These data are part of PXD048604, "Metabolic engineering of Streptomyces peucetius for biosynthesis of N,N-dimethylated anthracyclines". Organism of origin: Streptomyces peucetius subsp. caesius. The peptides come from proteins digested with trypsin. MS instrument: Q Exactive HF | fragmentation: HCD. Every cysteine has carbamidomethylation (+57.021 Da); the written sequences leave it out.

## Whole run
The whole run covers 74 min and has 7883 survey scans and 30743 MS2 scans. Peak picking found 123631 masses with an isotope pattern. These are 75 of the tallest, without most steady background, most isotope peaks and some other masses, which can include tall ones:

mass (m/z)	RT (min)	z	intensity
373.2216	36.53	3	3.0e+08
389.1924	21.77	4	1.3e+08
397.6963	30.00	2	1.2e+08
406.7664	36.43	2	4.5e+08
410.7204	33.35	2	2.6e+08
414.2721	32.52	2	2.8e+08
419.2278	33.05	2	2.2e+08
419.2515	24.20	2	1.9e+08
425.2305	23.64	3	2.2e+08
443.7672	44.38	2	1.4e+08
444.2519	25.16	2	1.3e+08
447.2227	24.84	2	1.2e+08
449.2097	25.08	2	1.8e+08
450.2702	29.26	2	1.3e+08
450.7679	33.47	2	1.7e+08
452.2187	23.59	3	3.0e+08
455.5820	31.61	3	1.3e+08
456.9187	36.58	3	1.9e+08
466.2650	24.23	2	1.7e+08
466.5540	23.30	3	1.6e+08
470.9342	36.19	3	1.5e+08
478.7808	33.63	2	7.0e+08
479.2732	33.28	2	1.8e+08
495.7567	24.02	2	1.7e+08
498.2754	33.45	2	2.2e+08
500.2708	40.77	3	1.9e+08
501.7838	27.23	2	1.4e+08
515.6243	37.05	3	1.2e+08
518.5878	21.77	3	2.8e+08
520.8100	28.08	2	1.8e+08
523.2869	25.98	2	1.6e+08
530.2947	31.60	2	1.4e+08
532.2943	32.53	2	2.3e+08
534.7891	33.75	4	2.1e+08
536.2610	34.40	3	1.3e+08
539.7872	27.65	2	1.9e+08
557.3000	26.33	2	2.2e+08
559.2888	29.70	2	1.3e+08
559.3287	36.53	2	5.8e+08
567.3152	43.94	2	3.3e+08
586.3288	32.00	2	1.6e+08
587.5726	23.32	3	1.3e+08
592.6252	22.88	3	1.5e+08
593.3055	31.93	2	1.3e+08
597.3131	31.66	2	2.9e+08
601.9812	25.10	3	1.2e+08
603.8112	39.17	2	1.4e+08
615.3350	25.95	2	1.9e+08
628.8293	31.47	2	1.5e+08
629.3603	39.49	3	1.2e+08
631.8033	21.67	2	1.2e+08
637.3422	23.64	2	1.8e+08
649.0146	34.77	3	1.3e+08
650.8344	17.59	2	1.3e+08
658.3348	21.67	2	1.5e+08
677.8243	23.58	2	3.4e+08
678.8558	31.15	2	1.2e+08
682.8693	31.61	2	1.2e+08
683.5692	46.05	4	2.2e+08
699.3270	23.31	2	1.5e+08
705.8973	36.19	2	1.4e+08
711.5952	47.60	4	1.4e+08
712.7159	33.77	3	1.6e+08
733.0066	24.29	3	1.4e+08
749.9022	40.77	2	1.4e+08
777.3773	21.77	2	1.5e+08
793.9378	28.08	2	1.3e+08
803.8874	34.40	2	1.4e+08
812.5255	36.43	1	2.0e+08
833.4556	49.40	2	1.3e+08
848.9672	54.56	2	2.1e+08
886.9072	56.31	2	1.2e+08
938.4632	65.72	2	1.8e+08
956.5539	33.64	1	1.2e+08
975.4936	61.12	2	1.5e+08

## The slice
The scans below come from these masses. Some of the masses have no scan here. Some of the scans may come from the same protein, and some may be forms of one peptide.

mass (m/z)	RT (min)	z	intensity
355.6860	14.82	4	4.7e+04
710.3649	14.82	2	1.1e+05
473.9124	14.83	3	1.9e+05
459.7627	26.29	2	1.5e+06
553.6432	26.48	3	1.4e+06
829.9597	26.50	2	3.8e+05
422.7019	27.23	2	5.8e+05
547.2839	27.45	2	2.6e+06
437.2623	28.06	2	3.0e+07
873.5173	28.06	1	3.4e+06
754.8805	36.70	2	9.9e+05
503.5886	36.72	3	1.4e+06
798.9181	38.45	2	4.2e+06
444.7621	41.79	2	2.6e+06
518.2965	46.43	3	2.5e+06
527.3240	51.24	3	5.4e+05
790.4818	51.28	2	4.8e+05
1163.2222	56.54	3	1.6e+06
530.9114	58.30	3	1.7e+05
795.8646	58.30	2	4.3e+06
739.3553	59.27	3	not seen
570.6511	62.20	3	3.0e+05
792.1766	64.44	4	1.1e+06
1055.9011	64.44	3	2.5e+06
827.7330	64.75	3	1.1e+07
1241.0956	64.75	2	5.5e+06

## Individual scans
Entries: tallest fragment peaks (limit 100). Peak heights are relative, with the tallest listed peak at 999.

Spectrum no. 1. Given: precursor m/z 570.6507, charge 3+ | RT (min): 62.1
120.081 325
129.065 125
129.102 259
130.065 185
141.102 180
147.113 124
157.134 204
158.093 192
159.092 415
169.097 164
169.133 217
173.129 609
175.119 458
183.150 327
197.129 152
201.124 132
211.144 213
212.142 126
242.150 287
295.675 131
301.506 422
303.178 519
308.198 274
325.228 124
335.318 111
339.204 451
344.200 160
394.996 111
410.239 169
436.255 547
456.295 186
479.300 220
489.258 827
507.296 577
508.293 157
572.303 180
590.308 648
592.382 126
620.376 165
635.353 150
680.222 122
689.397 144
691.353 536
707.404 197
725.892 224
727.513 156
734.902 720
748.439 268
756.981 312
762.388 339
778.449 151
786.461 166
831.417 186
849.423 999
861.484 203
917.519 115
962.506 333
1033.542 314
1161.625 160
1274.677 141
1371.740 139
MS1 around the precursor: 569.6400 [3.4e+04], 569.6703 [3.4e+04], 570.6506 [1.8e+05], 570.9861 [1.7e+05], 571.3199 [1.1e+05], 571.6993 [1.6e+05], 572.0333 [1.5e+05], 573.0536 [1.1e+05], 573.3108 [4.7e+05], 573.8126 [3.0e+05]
Interpreted peaks: 849.423 [y8] | 489.258 [y4] | 734.902 [y14 2+] | 590.308 [y5] | 173.129 [int. LS-CO] | 507.296 [int. PPLQA] | 436.255 [b5] | 691.353 [y6] | 303.178 [y3] | 175.119 [y1] | 339.204 [b4] | 159.092 [immonium W] | 762.388 [y7] | 962.506 [y9] | 183.150 [int. IP-CO] | 1033.542 [y10] | 242.150 [b3] | 308.198 [int. IPP] | 748.439 [b8] | 725.892 [y14-H2O 2+] | 211.144 [int. IP] | 158.093 [y1-NH3] | 831.417 [y8-H2O] | 410.239 [int. PLQA] | 620.376 [int. PPLQAL] | 1274.677 [y12] | 1371.740 [y13] | 201.124 [int. LS] | 129.065 [b2]
Potential peptides: {"AGIPPLQALSATTWGAR": 0.99}
Protein: Amidohydrolase family protein (OGH68_08100, A0ABY6I397)

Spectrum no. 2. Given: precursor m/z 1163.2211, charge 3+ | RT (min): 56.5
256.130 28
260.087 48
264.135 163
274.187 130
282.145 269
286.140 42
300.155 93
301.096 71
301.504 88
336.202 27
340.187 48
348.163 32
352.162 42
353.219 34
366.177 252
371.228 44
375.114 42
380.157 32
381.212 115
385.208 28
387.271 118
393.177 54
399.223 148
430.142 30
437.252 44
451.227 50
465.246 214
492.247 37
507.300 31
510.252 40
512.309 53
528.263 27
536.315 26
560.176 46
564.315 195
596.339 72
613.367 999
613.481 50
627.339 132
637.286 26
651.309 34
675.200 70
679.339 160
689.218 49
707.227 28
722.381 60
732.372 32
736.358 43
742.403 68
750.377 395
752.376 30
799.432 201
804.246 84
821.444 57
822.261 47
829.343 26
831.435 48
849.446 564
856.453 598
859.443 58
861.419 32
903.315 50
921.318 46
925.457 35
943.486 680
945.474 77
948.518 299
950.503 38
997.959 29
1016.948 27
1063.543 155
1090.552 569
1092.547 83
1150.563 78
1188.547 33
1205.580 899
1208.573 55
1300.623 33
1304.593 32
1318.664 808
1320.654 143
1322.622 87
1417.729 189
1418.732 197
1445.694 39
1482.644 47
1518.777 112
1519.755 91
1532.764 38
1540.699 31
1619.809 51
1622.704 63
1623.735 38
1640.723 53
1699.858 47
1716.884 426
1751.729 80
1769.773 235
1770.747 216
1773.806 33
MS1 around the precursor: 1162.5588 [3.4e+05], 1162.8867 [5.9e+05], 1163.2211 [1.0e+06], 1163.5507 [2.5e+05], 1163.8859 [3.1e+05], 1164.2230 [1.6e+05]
Interpreted peaks: -
Potential peptides: not identified

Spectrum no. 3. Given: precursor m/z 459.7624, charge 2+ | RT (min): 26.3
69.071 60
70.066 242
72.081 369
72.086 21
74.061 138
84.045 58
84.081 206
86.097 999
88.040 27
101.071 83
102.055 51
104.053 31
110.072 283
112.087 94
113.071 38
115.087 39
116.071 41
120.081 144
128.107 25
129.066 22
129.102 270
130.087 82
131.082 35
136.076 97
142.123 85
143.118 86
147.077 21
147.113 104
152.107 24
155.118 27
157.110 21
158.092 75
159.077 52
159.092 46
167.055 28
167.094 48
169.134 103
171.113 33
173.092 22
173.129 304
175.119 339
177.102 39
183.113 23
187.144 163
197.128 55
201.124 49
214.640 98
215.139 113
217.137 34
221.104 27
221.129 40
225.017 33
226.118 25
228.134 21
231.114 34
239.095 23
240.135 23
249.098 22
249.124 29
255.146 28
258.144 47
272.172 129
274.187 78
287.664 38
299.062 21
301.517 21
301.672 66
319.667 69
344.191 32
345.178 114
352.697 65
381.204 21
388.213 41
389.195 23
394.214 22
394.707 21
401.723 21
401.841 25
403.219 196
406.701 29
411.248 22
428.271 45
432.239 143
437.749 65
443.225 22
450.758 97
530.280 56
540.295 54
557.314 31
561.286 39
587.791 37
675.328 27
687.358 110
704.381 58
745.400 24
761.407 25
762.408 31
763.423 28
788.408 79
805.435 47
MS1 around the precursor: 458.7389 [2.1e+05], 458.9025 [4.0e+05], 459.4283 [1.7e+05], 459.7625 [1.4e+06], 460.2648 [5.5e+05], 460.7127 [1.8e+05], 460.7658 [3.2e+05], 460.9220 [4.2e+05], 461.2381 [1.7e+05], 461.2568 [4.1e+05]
Interpreted peaks: 86.097 [immonium L/I] | 175.119 [y1] | 70.066 [immonium P] | 403.219 [y6 2+] | 187.144 [a2] | 120.081 [immonium F] | 74.061 [immonium T] | 272.172 [y2] | 215.139 [b2] | 687.358 [y5-NH3] | 450.758 [parent-H2O 2+] | 112.087 [immonium R-NH3] | 788.408 [y6-NH3] | 158.092 [y1-NH3] | 352.697 [y5 2+] | 84.045 [immonium E-H2O] | 704.381 [y5] | 197.128 [b2-H2O] | 540.295 [y4-NH3] | 102.055 [immonium E] | 805.435 [y6] | 428.271 [y3] | 221.129 [int. TF-CO] | 231.114 [int. TF-H2O] | 344.191 [b3-H2O] | 557.314 [y4] | 249.124 [int. TF] | 255.146 [y2-NH3] | 394.214 [y6-H2O 2+] | 411.248 [y3-NH3] | 394.707 [y6-NH3 2+] | 157.110 [y1-H2O]
Potential peptides: {"ITFERPR": 0.99}
Protein: Amidohydrolase family protein (OGH68_08100, A0ABY6I397)

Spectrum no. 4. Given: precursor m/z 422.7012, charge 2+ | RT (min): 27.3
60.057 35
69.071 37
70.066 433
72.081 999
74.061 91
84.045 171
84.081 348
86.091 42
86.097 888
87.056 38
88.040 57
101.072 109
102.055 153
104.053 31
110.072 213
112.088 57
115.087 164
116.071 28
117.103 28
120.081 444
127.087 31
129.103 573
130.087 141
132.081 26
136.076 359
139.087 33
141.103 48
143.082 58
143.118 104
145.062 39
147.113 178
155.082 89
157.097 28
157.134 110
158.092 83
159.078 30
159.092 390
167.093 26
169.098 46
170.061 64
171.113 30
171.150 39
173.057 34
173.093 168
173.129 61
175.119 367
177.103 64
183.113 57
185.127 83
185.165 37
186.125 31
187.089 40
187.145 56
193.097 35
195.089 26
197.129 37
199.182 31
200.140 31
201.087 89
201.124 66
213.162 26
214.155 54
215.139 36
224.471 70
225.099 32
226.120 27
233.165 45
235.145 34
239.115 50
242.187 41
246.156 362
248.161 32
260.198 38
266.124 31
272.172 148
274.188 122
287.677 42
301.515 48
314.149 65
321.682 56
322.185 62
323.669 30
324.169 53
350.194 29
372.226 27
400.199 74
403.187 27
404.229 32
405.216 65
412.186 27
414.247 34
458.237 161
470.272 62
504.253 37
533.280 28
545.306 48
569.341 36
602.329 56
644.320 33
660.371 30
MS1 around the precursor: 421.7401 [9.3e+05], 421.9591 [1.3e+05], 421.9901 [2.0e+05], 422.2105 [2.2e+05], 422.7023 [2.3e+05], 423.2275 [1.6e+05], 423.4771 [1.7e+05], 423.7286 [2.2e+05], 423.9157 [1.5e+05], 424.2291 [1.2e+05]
Interpreted peaks: 70.066 [immonium P] | 159.092 [immonium W] | 175.119 [y1] | 246.156 [y2] | 84.045 [immonium E-H2O] | 173.093 [a2] | 458.237 [y4] | 102.055 [immonium E] | 201.087 [b2] | 158.092 [y1-NH3] | 314.149 [y5-NH3 2+] | 112.088 [immonium R-NH3] | 88.040 [immonium D] | 644.320 [y5]
Potential peptides: {"AEWPDAR": 0.85}
Protein: Imidazolonepropionase (hutI, A0ABY6I9S6)

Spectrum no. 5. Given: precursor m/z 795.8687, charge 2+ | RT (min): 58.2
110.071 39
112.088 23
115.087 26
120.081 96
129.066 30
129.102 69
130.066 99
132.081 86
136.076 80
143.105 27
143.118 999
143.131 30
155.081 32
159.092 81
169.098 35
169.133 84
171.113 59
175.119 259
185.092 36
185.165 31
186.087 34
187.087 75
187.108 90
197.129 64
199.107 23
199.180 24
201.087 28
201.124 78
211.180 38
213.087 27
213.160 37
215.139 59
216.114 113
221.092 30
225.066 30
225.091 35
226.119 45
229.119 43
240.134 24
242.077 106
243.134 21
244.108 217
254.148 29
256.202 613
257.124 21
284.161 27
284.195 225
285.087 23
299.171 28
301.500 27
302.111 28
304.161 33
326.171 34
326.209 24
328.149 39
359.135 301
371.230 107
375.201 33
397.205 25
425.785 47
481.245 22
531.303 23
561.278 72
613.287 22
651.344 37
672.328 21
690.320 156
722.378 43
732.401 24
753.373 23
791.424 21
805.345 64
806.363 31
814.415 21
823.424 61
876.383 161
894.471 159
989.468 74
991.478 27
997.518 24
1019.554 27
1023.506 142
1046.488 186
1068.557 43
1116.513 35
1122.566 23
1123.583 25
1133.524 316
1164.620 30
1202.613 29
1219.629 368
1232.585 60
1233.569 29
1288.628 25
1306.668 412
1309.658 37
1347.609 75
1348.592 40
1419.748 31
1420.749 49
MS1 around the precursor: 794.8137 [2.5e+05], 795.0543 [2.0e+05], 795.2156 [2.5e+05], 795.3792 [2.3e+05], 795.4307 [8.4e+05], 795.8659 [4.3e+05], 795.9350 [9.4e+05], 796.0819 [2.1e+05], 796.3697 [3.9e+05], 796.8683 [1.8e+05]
Interpreted peaks: 1133.524 [y10] | 359.135 [b3] | 175.119 [y1] | 244.108 [b2] | 1046.488 [y9] | 876.383 [y7] | 690.320 [y5] | 216.114 [a2] | 159.092 [immonium W] | 1347.609 [y12] | 989.468 [y8] | 561.278 [y4] | 805.345 [y6] | 1232.585 [y11] | 304.161 [y2] | 375.201 [y3] | 112.088 [immonium R-NH3]
Potential peptides: {"GWDVSGLADEWAER": 0.99}

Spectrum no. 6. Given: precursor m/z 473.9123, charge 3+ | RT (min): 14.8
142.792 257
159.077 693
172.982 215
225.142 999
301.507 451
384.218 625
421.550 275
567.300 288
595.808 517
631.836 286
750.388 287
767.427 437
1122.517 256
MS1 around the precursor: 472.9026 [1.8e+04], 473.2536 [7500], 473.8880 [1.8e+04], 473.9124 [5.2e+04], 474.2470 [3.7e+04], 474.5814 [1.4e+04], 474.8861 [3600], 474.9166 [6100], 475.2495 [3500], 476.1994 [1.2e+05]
Interpreted peaks: 159.077 [b2] | 384.218 [y7 2+] | 595.808 [y12 2+] | 767.427 [y7] | 567.300 [y11 2+]
Potential peptides: {"TGAGTGHAPGANRPR": 0.90}

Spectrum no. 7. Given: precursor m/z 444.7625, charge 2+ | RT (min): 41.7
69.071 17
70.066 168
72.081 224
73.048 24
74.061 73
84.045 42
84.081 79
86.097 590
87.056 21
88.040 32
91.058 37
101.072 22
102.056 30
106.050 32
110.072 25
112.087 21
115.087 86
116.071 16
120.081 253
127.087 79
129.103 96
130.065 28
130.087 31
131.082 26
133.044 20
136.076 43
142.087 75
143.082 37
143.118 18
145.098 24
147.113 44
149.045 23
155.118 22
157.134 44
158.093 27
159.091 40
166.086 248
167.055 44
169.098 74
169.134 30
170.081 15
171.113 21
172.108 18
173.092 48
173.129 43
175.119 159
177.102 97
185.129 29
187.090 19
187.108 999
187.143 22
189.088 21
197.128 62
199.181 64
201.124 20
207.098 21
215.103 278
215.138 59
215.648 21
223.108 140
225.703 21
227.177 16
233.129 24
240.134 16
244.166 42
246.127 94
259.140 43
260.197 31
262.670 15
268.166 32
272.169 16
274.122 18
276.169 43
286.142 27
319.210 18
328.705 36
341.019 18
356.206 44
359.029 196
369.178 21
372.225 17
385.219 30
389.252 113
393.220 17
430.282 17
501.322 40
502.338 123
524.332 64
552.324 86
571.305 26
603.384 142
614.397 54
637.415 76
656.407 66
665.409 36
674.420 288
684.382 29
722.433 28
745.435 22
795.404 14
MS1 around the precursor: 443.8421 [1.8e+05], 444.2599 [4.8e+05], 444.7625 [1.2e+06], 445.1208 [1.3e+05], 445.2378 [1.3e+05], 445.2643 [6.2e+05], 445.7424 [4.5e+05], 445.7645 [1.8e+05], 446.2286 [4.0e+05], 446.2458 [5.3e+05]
Interpreted peaks: 187.108 [a2] | 86.097 [immonium L/I] | 674.420 [y6] | 215.103 [b2] | 72.081 [immonium V] | 175.119 [y1] | 603.384 [y5] | 502.338 [y4] | 389.252 [y3] | 74.061 [immonium T] | 656.407 [y6-H2O] | 199.181 [int. LL-CO] | 197.128 [int. TL-H2O] | 215.138 [int. TL] | 173.092 [int. AT] | 259.140 [y2-NH3] | 276.169 [y2] | 328.705 [y6-H2O 2+] | 88.040 [a1] | 158.093 [y1-NH3] | 286.142 [b3] | 145.098 [int. AT-CO] | 187.143 [int. TL-CO] | 369.178 [b4-H2O] | 112.087 [immonium R-NH3] | 171.113 [int. VA] | 143.118 [int. VA-CO] | 372.225 [y3-NH3] | 227.177 [int. LL]
Potential peptides: {"DVATLLTR": 0.99}

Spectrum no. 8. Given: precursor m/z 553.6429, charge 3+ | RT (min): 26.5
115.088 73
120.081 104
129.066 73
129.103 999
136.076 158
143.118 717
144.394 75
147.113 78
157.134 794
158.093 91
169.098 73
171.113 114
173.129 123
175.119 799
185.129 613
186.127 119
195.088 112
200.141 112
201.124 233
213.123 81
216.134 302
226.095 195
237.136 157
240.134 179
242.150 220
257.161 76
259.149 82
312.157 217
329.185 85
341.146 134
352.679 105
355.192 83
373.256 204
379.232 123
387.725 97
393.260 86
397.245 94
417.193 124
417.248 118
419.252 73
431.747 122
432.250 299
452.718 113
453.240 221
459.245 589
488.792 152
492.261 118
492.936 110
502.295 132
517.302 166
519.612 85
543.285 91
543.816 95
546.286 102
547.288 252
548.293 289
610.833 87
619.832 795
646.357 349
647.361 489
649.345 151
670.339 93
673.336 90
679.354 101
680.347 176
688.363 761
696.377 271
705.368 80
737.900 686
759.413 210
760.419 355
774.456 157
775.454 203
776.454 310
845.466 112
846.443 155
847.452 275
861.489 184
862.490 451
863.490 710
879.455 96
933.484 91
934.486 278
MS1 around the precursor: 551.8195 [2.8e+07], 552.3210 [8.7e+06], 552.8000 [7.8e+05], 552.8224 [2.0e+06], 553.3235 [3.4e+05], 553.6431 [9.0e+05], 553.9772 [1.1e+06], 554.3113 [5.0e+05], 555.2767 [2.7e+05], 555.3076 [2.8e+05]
Interpreted peaks: 175.119 [y1] | 619.832 [y11 2+] | 157.134 [a2] | 688.363 [y12 2+] | 737.900 [y13 2+] | 185.129 [b2] | 459.245 [y12 3+] | 696.377 [y6] | 373.256 [y3] | 502.295 [y4] | 679.354 [y6-NH3] | 158.093 [y1-NH3] | 610.833 [y11-H2O 2+] | 257.161 [y2-NH3]
Potential peptides: {"ALVHSLRADGHEVVR": 0.95}

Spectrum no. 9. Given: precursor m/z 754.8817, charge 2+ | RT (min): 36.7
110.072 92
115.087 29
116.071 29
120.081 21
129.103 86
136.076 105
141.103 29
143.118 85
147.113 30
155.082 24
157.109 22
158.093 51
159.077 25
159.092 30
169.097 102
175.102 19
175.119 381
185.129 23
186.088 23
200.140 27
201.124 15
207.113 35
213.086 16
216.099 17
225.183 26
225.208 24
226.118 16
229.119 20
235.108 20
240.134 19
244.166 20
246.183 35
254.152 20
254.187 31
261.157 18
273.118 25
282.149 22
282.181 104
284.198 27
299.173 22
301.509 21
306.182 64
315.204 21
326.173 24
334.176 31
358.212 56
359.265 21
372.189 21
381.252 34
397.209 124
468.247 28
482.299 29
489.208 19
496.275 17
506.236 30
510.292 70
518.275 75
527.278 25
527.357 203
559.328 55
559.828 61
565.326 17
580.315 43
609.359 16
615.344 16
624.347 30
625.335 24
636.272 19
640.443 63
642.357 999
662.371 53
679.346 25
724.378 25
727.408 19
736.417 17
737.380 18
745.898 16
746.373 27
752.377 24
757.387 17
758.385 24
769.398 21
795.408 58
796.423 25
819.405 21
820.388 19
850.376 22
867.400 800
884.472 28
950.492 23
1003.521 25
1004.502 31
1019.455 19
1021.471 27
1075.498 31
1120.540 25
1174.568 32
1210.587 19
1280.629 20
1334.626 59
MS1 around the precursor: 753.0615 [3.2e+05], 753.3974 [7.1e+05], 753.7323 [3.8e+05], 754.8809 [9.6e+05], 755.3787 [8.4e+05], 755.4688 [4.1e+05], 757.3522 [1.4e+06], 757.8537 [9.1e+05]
Interpreted peaks: 642.357 [y6] | 867.400 [b7] | 175.119 [y1] | 136.076 [immonium Y] | 518.275 [int. DRFV] | 1334.626 [b12] | 158.093 [y1-NH3] | 580.315 [y10 2+] | 207.113 [a2] | 624.347 [y6-H2O] | 506.236 [b4] | 468.247 [int. PGVVD] | 1021.471 [b9] | 746.373 [parent-NH3 2+] | 724.378 [a6] | 1003.521 [y9] | 1120.540 [b10] | 273.118 [y2-NH3] | 752.377 [b6] | 155.082 [int. PG] | 625.335 [y6-NH3] | 850.376 [b7-NH3] | 157.109 [y1-H2O] | 120.081 [immonium F] | 372.189 [y3-NH3] | 254.152 [int. PGV] | 235.108 [b2] | 636.272 [b5-NH3] | 489.208 [b4-NH3] | 757.387 [y7] | 213.086 [int. DP]
Potential peptides: {"YADRFVDPGVVDR": 0.99}

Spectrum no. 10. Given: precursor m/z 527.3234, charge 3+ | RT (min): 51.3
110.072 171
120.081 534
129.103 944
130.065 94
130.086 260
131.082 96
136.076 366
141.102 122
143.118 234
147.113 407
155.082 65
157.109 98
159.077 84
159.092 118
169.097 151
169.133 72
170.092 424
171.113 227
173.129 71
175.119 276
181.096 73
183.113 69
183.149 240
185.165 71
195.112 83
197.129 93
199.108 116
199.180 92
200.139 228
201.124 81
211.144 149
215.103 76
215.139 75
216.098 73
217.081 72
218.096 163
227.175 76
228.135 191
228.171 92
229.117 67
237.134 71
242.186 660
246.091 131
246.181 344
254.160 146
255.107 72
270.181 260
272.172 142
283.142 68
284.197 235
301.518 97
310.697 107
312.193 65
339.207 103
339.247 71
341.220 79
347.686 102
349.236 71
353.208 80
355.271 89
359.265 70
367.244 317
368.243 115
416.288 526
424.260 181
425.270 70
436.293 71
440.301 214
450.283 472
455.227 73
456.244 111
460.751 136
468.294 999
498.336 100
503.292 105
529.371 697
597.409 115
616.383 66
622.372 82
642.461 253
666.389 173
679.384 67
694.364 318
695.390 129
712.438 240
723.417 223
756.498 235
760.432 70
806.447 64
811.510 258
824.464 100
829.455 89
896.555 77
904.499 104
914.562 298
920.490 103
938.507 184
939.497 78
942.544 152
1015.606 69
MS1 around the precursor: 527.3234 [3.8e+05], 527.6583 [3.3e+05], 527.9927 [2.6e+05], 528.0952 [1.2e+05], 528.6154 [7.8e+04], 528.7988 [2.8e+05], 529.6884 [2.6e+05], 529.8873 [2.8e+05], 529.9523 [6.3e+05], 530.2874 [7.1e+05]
Interpreted peaks: 468.294 [b4] | 129.103 [y1-H2O] | 529.371 [y5] | 416.288 [y4] | 450.283 [b4-H2O] | 147.113 [y1] | 246.181 [y2] | 367.244 [b3] | 914.562 [y9] | 175.119 [b3-H2O 2+] | 270.181 [int. GLV] | 130.086 [y1-NH3] | 642.461 [y6] | 756.498 [y7] | 284.197 [int. LLG] | 723.417 [b7] | 440.301 [a4] | 938.507 [b9] | 666.389 [b6] | 254.160 [b2] | 460.751 [b9-H2O 2+] | 920.490 [b9-H2O] | 824.464 [b8] | 228.171 [y2-H2O] | 353.208 [b7-H2O 2+] | 341.220 [int. NLL] | 896.555 [y9-H2O] | 349.236 [b3-H2O] | 339.247 [a3] | 237.134 [b2-NH3] | 359.265 [y3] | 312.193 [int. PLT] | 806.447 [b8-H2O]
Potential peptides: {"RPLTPTGTNLLGLVK": 0.99}

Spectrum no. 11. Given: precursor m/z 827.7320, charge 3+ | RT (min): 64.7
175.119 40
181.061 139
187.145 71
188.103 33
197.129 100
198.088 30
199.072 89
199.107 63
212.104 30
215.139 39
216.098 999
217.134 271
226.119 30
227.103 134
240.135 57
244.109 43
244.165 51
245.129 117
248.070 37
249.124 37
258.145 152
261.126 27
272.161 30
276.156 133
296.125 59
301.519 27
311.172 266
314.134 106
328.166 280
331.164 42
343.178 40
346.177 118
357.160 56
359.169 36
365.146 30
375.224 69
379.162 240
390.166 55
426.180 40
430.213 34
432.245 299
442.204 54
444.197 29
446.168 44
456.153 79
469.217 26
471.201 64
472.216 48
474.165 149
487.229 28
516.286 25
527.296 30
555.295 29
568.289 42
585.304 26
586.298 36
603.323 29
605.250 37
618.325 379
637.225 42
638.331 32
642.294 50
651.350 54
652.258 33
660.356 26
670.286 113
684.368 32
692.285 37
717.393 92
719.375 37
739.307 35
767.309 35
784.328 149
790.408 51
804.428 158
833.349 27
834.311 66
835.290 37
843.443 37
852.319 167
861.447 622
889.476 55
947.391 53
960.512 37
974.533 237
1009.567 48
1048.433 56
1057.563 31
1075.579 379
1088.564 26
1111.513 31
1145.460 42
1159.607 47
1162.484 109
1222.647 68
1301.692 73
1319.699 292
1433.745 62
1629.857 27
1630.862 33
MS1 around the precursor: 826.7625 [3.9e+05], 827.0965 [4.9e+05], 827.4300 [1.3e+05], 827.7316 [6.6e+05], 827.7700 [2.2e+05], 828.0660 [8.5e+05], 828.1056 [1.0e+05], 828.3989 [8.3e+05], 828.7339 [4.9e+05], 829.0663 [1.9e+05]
Interpreted peaks: 216.098 [b2] | 861.447 [y8] | 618.325 [y5] | 1075.579 [y10] | 432.245 [y4] | 1319.699 [y12] | 328.166 [int. PFT-H2O] | 217.134 [int. PF-CO] | 311.172 [int. PVN] | 379.162 [b3] | 974.533 [y9] | 852.319 [b7] | 804.428 [y7] | 258.145 [y2-H2O] | 474.165 [int. PESC] | 227.103 [int. PE] | 276.156 [y2] | 346.177 [int. PFT] | 245.129 [int. PF] | 670.286 [int. PESCPV] | 1162.484 [b10] | 314.134 [int. PES] | 197.129 [int. PV] | 717.393 [y6] | 199.072 [b2-NH3] | 1301.692 [y12-H2O] | 187.145 [int. TL-CO] | 375.224 [y3] | 1222.647 [y11] | 834.311 [b7-H2O] | 471.201 [int. CPVN] | 199.107 [int. PE-CO] | 1433.745 [y13] | 296.125 [int. PES-H2O] | 1048.433 [b9] | 357.160 [int. CPV] | 390.166 [int. YPE] | 651.350 [y12-H2O 2+] | 472.216 [int. WGVE] | 244.109 [int. WG] | 1145.460 [b10-NH3] | 343.178 [int. VWG] | 215.139 [int. TL] | 835.290 [b7-NH3] | 249.124 [int. FT] | 692.285 [b6] | 248.070 [int. SC] | 843.443 [y8-H2O] | 359.169 [int. NPF] | 1630.862 [y15 isotope] | 188.103 [a2] | 1057.563 [y10-H2O] | 198.088 [b2-H2O] | 212.104 [int. NP] | 272.161 [int. TLG] | 555.295 [int. PVNPF] | 1629.857 [y15] | 660.356 [y12 2+]
Potential peptides: {"SQYPESCPVNPFTLGSVWGVEK": 0.99}

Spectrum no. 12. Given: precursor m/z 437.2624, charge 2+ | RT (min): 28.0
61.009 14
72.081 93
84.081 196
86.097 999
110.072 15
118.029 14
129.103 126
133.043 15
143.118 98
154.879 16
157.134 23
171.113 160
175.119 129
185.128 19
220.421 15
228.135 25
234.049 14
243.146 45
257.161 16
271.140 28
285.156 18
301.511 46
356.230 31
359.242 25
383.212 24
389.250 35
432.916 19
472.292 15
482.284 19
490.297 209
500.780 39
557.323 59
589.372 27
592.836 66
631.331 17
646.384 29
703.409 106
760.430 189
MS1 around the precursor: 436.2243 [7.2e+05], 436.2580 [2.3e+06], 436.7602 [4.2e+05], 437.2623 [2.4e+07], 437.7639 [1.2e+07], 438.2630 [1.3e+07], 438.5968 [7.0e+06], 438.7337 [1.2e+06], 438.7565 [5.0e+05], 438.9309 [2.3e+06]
Interpreted peaks: 86.097 [immonium L/I] | 490.297 [y4] | 760.430 [y8] | 171.113 [b2] | 175.119 [y1] | 703.409 [y7] | 143.118 [a2] | 72.081 [immonium V] | 389.250 [y3] | 646.384 [y6] | 271.140 [int. GGGV] | 589.372 [y5] | 228.135 [b3] | 285.156 [b4] | 257.161 [a4] | 472.292 [y4-H2O]
Potential peptides: {"LGGGVTTIR": 0.99}

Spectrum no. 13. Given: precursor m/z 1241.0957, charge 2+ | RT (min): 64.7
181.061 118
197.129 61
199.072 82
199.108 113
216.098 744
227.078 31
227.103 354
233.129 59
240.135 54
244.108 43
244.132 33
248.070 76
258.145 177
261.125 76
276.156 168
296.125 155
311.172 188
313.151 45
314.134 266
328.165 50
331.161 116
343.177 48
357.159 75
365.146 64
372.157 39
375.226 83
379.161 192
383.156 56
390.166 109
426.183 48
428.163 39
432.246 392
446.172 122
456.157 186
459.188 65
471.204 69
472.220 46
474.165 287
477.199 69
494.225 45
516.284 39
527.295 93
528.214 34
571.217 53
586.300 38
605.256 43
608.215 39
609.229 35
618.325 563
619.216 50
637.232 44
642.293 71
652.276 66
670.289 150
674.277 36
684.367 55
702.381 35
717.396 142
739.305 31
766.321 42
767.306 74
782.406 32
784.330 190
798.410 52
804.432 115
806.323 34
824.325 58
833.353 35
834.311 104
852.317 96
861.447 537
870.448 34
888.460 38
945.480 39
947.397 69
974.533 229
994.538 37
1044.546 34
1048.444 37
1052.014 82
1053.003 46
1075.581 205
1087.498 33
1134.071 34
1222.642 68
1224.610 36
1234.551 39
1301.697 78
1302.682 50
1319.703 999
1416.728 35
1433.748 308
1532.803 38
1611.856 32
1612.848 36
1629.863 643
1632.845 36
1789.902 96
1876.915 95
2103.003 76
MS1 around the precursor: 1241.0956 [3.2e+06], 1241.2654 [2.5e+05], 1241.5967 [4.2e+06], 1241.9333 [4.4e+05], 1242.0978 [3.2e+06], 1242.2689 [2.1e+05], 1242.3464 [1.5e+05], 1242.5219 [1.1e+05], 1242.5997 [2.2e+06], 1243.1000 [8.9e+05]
The same neutral mass as scan 11, in a different charge state and at about the same time. The peaks in common include scan 11's y7, y8, y9, y10, y11, y12, y13 and y15.
Interpreted peaks: 1319.703 [y12] | 216.098 [b2] | 1629.863 [y15] | 618.325 [y5] | 861.447 [y8] | 432.246 [y4] | 227.103 [int. PE] | 1433.748 [y13] | 474.165 [int. PESC] | 314.134 [int. PES] | 974.533 [y9] | 1075.581 [y10] | 379.161 [b3] | 311.172 [int. PVN] | 258.145 [y2-H2O] | 276.156 [y2] | 296.125 [int. PES-H2O] | 670.289 [int. PESCPV] | 717.396 [y6] | 804.432 [y7] | 199.108 [int. PE-CO] | 390.166 [int. YPE] | 834.311 [b7-H2O] | 852.317 [b7] | 1789.902 [y16] | 1876.915 [y17] | 375.226 [y3] | 199.072 [b2-NH3] | 1052.014 [y19 2+] | 1301.697 [y12-H2O] | 248.070 [int. SC] | 2103.003 [y19] | 261.125 [int. YP] | 357.159 [int. CPV] | 477.199 [int. YPES] | 471.204 [int. CPVN] | 1222.642 [y11] | 459.188 [b4-NH3] | 197.129 [int. PV] | 233.129 [int. YP-CO] | 824.325 [a7] | 571.217 [int. PESCP] | 1302.682 [y12-NH3] | 343.177 [int. VWG] | 472.220 [int. WGVE] | 605.256 [b5] | 244.108 [int. WG] | 516.284 [int. PFTLG] | 372.157 [int. YPE-H2O] | 1532.803 [y14] | 1048.444 [b9] | 674.277 [b6-H2O] | 1612.848 [y15-NH3] | 1416.728 [y13-NH3] | 244.132 [int. GSV] | 1611.856 [y15-H2O]
Potential peptides: {"SQYPESCPVNPFTLGSVWGVEK": 0.99}

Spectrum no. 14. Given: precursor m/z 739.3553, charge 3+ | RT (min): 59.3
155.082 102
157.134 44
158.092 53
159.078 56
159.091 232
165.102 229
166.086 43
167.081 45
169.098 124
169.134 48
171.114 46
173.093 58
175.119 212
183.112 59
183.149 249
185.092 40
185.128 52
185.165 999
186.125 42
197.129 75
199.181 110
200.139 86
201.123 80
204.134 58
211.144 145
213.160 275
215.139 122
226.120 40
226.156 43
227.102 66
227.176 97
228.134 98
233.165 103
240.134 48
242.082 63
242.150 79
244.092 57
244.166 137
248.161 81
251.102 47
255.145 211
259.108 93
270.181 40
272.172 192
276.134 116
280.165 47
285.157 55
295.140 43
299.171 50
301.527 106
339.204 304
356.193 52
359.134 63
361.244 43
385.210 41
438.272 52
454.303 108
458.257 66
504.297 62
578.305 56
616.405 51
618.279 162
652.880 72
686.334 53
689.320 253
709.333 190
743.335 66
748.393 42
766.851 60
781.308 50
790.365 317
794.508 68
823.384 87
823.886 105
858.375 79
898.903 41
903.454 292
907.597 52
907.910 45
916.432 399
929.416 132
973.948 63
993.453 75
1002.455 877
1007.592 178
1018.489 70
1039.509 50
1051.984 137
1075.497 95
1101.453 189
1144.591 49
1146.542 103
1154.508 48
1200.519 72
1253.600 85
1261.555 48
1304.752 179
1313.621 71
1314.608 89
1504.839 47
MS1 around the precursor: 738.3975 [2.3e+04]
Interpreted peaks: 185.165 [a2] | 1002.455 [y17 2+] | 916.432 [y15 2+] | 790.365 [y6] | 903.454 [y7] | 213.160 [b2] | 689.320 [y5] | 159.091 [immonium W] | 175.119 [y1] | 255.145 [y2-NH3] | 272.172 [y2] | 709.333 [y12 2+] | 618.279 [y4] | 1051.984 [y18 2+] | 215.139 [int. LT] | 823.886 [y14 2+ isotope] | 1146.542 [y10] | 155.082 [int. TA-H2O] | 1075.497 [y9] | 823.384 [y14 2+] | 993.453 [y17-H2O 2+] | 197.129 [int. LT-H2O] | 1313.621 [b12] | 1018.489 [y8] | 458.257 [y3] | 973.948 [y16 2+] | 359.134 [int. GDW] | 766.851 [y13 2+] | 173.093 [int. TA] | 244.092 [int. DAG] | 158.092 [y1-NH3] | 1261.555 [y11] | 907.910 [y15-NH3 2+] | 385.210 [b4] | 270.181 [b3]
Potential peptides: {"LVGDWIDRDAGDLTACWPR": 0.99}
Protein: Amidohydrolase family protein (OGH68_08100, A0ABY6I397)

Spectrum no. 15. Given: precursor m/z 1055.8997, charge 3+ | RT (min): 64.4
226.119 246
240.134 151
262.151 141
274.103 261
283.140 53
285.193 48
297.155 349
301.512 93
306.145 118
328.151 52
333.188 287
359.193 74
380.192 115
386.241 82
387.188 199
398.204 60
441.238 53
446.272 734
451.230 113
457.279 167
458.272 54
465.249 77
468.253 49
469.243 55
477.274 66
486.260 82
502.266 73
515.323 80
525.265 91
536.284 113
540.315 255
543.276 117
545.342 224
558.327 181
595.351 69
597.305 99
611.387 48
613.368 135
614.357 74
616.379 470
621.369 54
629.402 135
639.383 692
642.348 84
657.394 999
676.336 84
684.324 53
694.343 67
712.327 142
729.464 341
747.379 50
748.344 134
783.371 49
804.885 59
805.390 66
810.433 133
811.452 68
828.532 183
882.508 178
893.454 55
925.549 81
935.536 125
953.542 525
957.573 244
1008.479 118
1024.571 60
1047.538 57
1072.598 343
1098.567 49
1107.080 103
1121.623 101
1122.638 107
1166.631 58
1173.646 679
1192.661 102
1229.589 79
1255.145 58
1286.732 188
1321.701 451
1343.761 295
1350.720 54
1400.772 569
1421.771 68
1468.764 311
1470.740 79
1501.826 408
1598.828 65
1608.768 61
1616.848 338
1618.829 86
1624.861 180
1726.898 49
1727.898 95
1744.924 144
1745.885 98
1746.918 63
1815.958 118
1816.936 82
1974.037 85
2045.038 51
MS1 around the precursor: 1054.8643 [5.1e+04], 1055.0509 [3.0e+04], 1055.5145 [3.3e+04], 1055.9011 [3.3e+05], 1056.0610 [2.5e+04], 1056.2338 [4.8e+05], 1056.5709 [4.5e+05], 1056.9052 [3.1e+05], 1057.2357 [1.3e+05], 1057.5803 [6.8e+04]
Interpreted peaks: 657.394 [b7] | 446.272 [y4] | 639.383 [b7-H2O] | 1173.646 [y11] | 1400.772 [y14] | 953.542 [b10] | 616.379 [y6] | 1501.826 [y15] | 297.155 [int. PQA] | 1072.598 [y10] | 729.464 [y7] | 1616.848 [y16] | 1343.761 [y13] | 333.188 [y3] | 274.103 [int. DTG] | 540.315 [b6-H2O] | 226.119 [int. PQ] | 957.573 [y9] | 545.342 [y5] | 387.188 [int. GLTD] | 1286.732 [y12] | 828.532 [y8] | 558.327 [b6] | 882.508 [b9] | 457.279 [b5] | 240.134 [int. APA] | 1744.924 [y17] | 262.151 [y2] | 629.402 [a7] | 935.536 [b10-H2O] | 1815.958 [y18] | 536.284 [int. PQAPAA] | 1107.080 [y23 2+] | 1192.661 [b13] | 1121.623 [b12] | 1727.898 [y17-NH3] | 1974.037 [y20] | 386.241 [b4] | 925.549 [a10] | 465.249 [int. PQAPA] | 1421.771 [b16] | 477.274 [b10 2+] | 1598.828 [y16-H2O] | 398.204 [int. PAAGT] | 1255.145 [y26 2+] | 1047.538 [b23 2+] | 469.243 [int. PAAGTA] | 1350.720 [b15] | 2045.038 [y21] | 1098.567 [y23-NH3 2+] | 1726.898 [y17-H2O] | 285.193 [b3]
Potential peptides: {"AAK[+14.0157]TATVPQAPAAGTAQDTGGLTDEVIAVLASR": 0.85}

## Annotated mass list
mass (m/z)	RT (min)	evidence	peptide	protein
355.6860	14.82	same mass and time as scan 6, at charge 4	TGAGTGHAPGANRPR	-
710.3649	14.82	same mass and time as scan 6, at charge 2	TGAGTGHAPGANRPR	-
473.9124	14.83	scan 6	TGAGTGHAPGANRPR	-
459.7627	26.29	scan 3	ITFERPR	Amidohydrolase family protein (A0ABY6I397)
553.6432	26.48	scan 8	ALVHSLRADGHEVVR	-
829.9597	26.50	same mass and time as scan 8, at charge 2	ALVHSLRADGHEVVR	-
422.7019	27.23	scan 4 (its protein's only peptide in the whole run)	AEWPDAR	hutI (rests on one peptide)
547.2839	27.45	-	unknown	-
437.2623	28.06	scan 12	LGGGVTTIR	-
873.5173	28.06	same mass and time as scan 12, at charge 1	LGGGVTTIR	-
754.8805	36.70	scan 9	YADRFVDPGVVDR	-
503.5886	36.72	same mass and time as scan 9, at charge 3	YADRFVDPGVVDR	-
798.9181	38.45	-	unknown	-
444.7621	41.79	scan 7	DVATLLTR	-
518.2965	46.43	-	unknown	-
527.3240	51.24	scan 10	RPLTPTGTNLLGLVK	-
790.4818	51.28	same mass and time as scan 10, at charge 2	RPLTPTGTNLLGLVK	-
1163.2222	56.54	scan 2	unknown	-
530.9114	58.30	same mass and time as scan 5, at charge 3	GWDVSGLADEWAER	-
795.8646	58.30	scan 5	GWDVSGLADEWAER	-
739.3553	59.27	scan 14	LVGDWIDRDAGDLTACWPR	Amidohydrolase family protein (A0ABY6I397)
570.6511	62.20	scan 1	AGIPPLQALSATTWGAR	Amidohydrolase family protein (A0ABY6I397)
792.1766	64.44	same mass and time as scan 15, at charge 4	AAK[+14.0157]TATVPQAPAAGTAQDTGGLTDEVIAVLASR	-
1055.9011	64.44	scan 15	AAK[+14.0157]TATVPQAPAAGTAQDTGGLTDEVIAVLASR	-
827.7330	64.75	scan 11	SQYPESCPVNPFTLGSVWGVEK	-
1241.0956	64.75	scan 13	SQYPESCPVNPFTLGSVWGVEK	-

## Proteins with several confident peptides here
- Scans 1, 3 and 14: 3 peptides of Amidohydrolase family protein (OGH68_08100, A0ABY6I397). These scans cover residues 31-37, 150-168 and 301-317 of its 361 residues.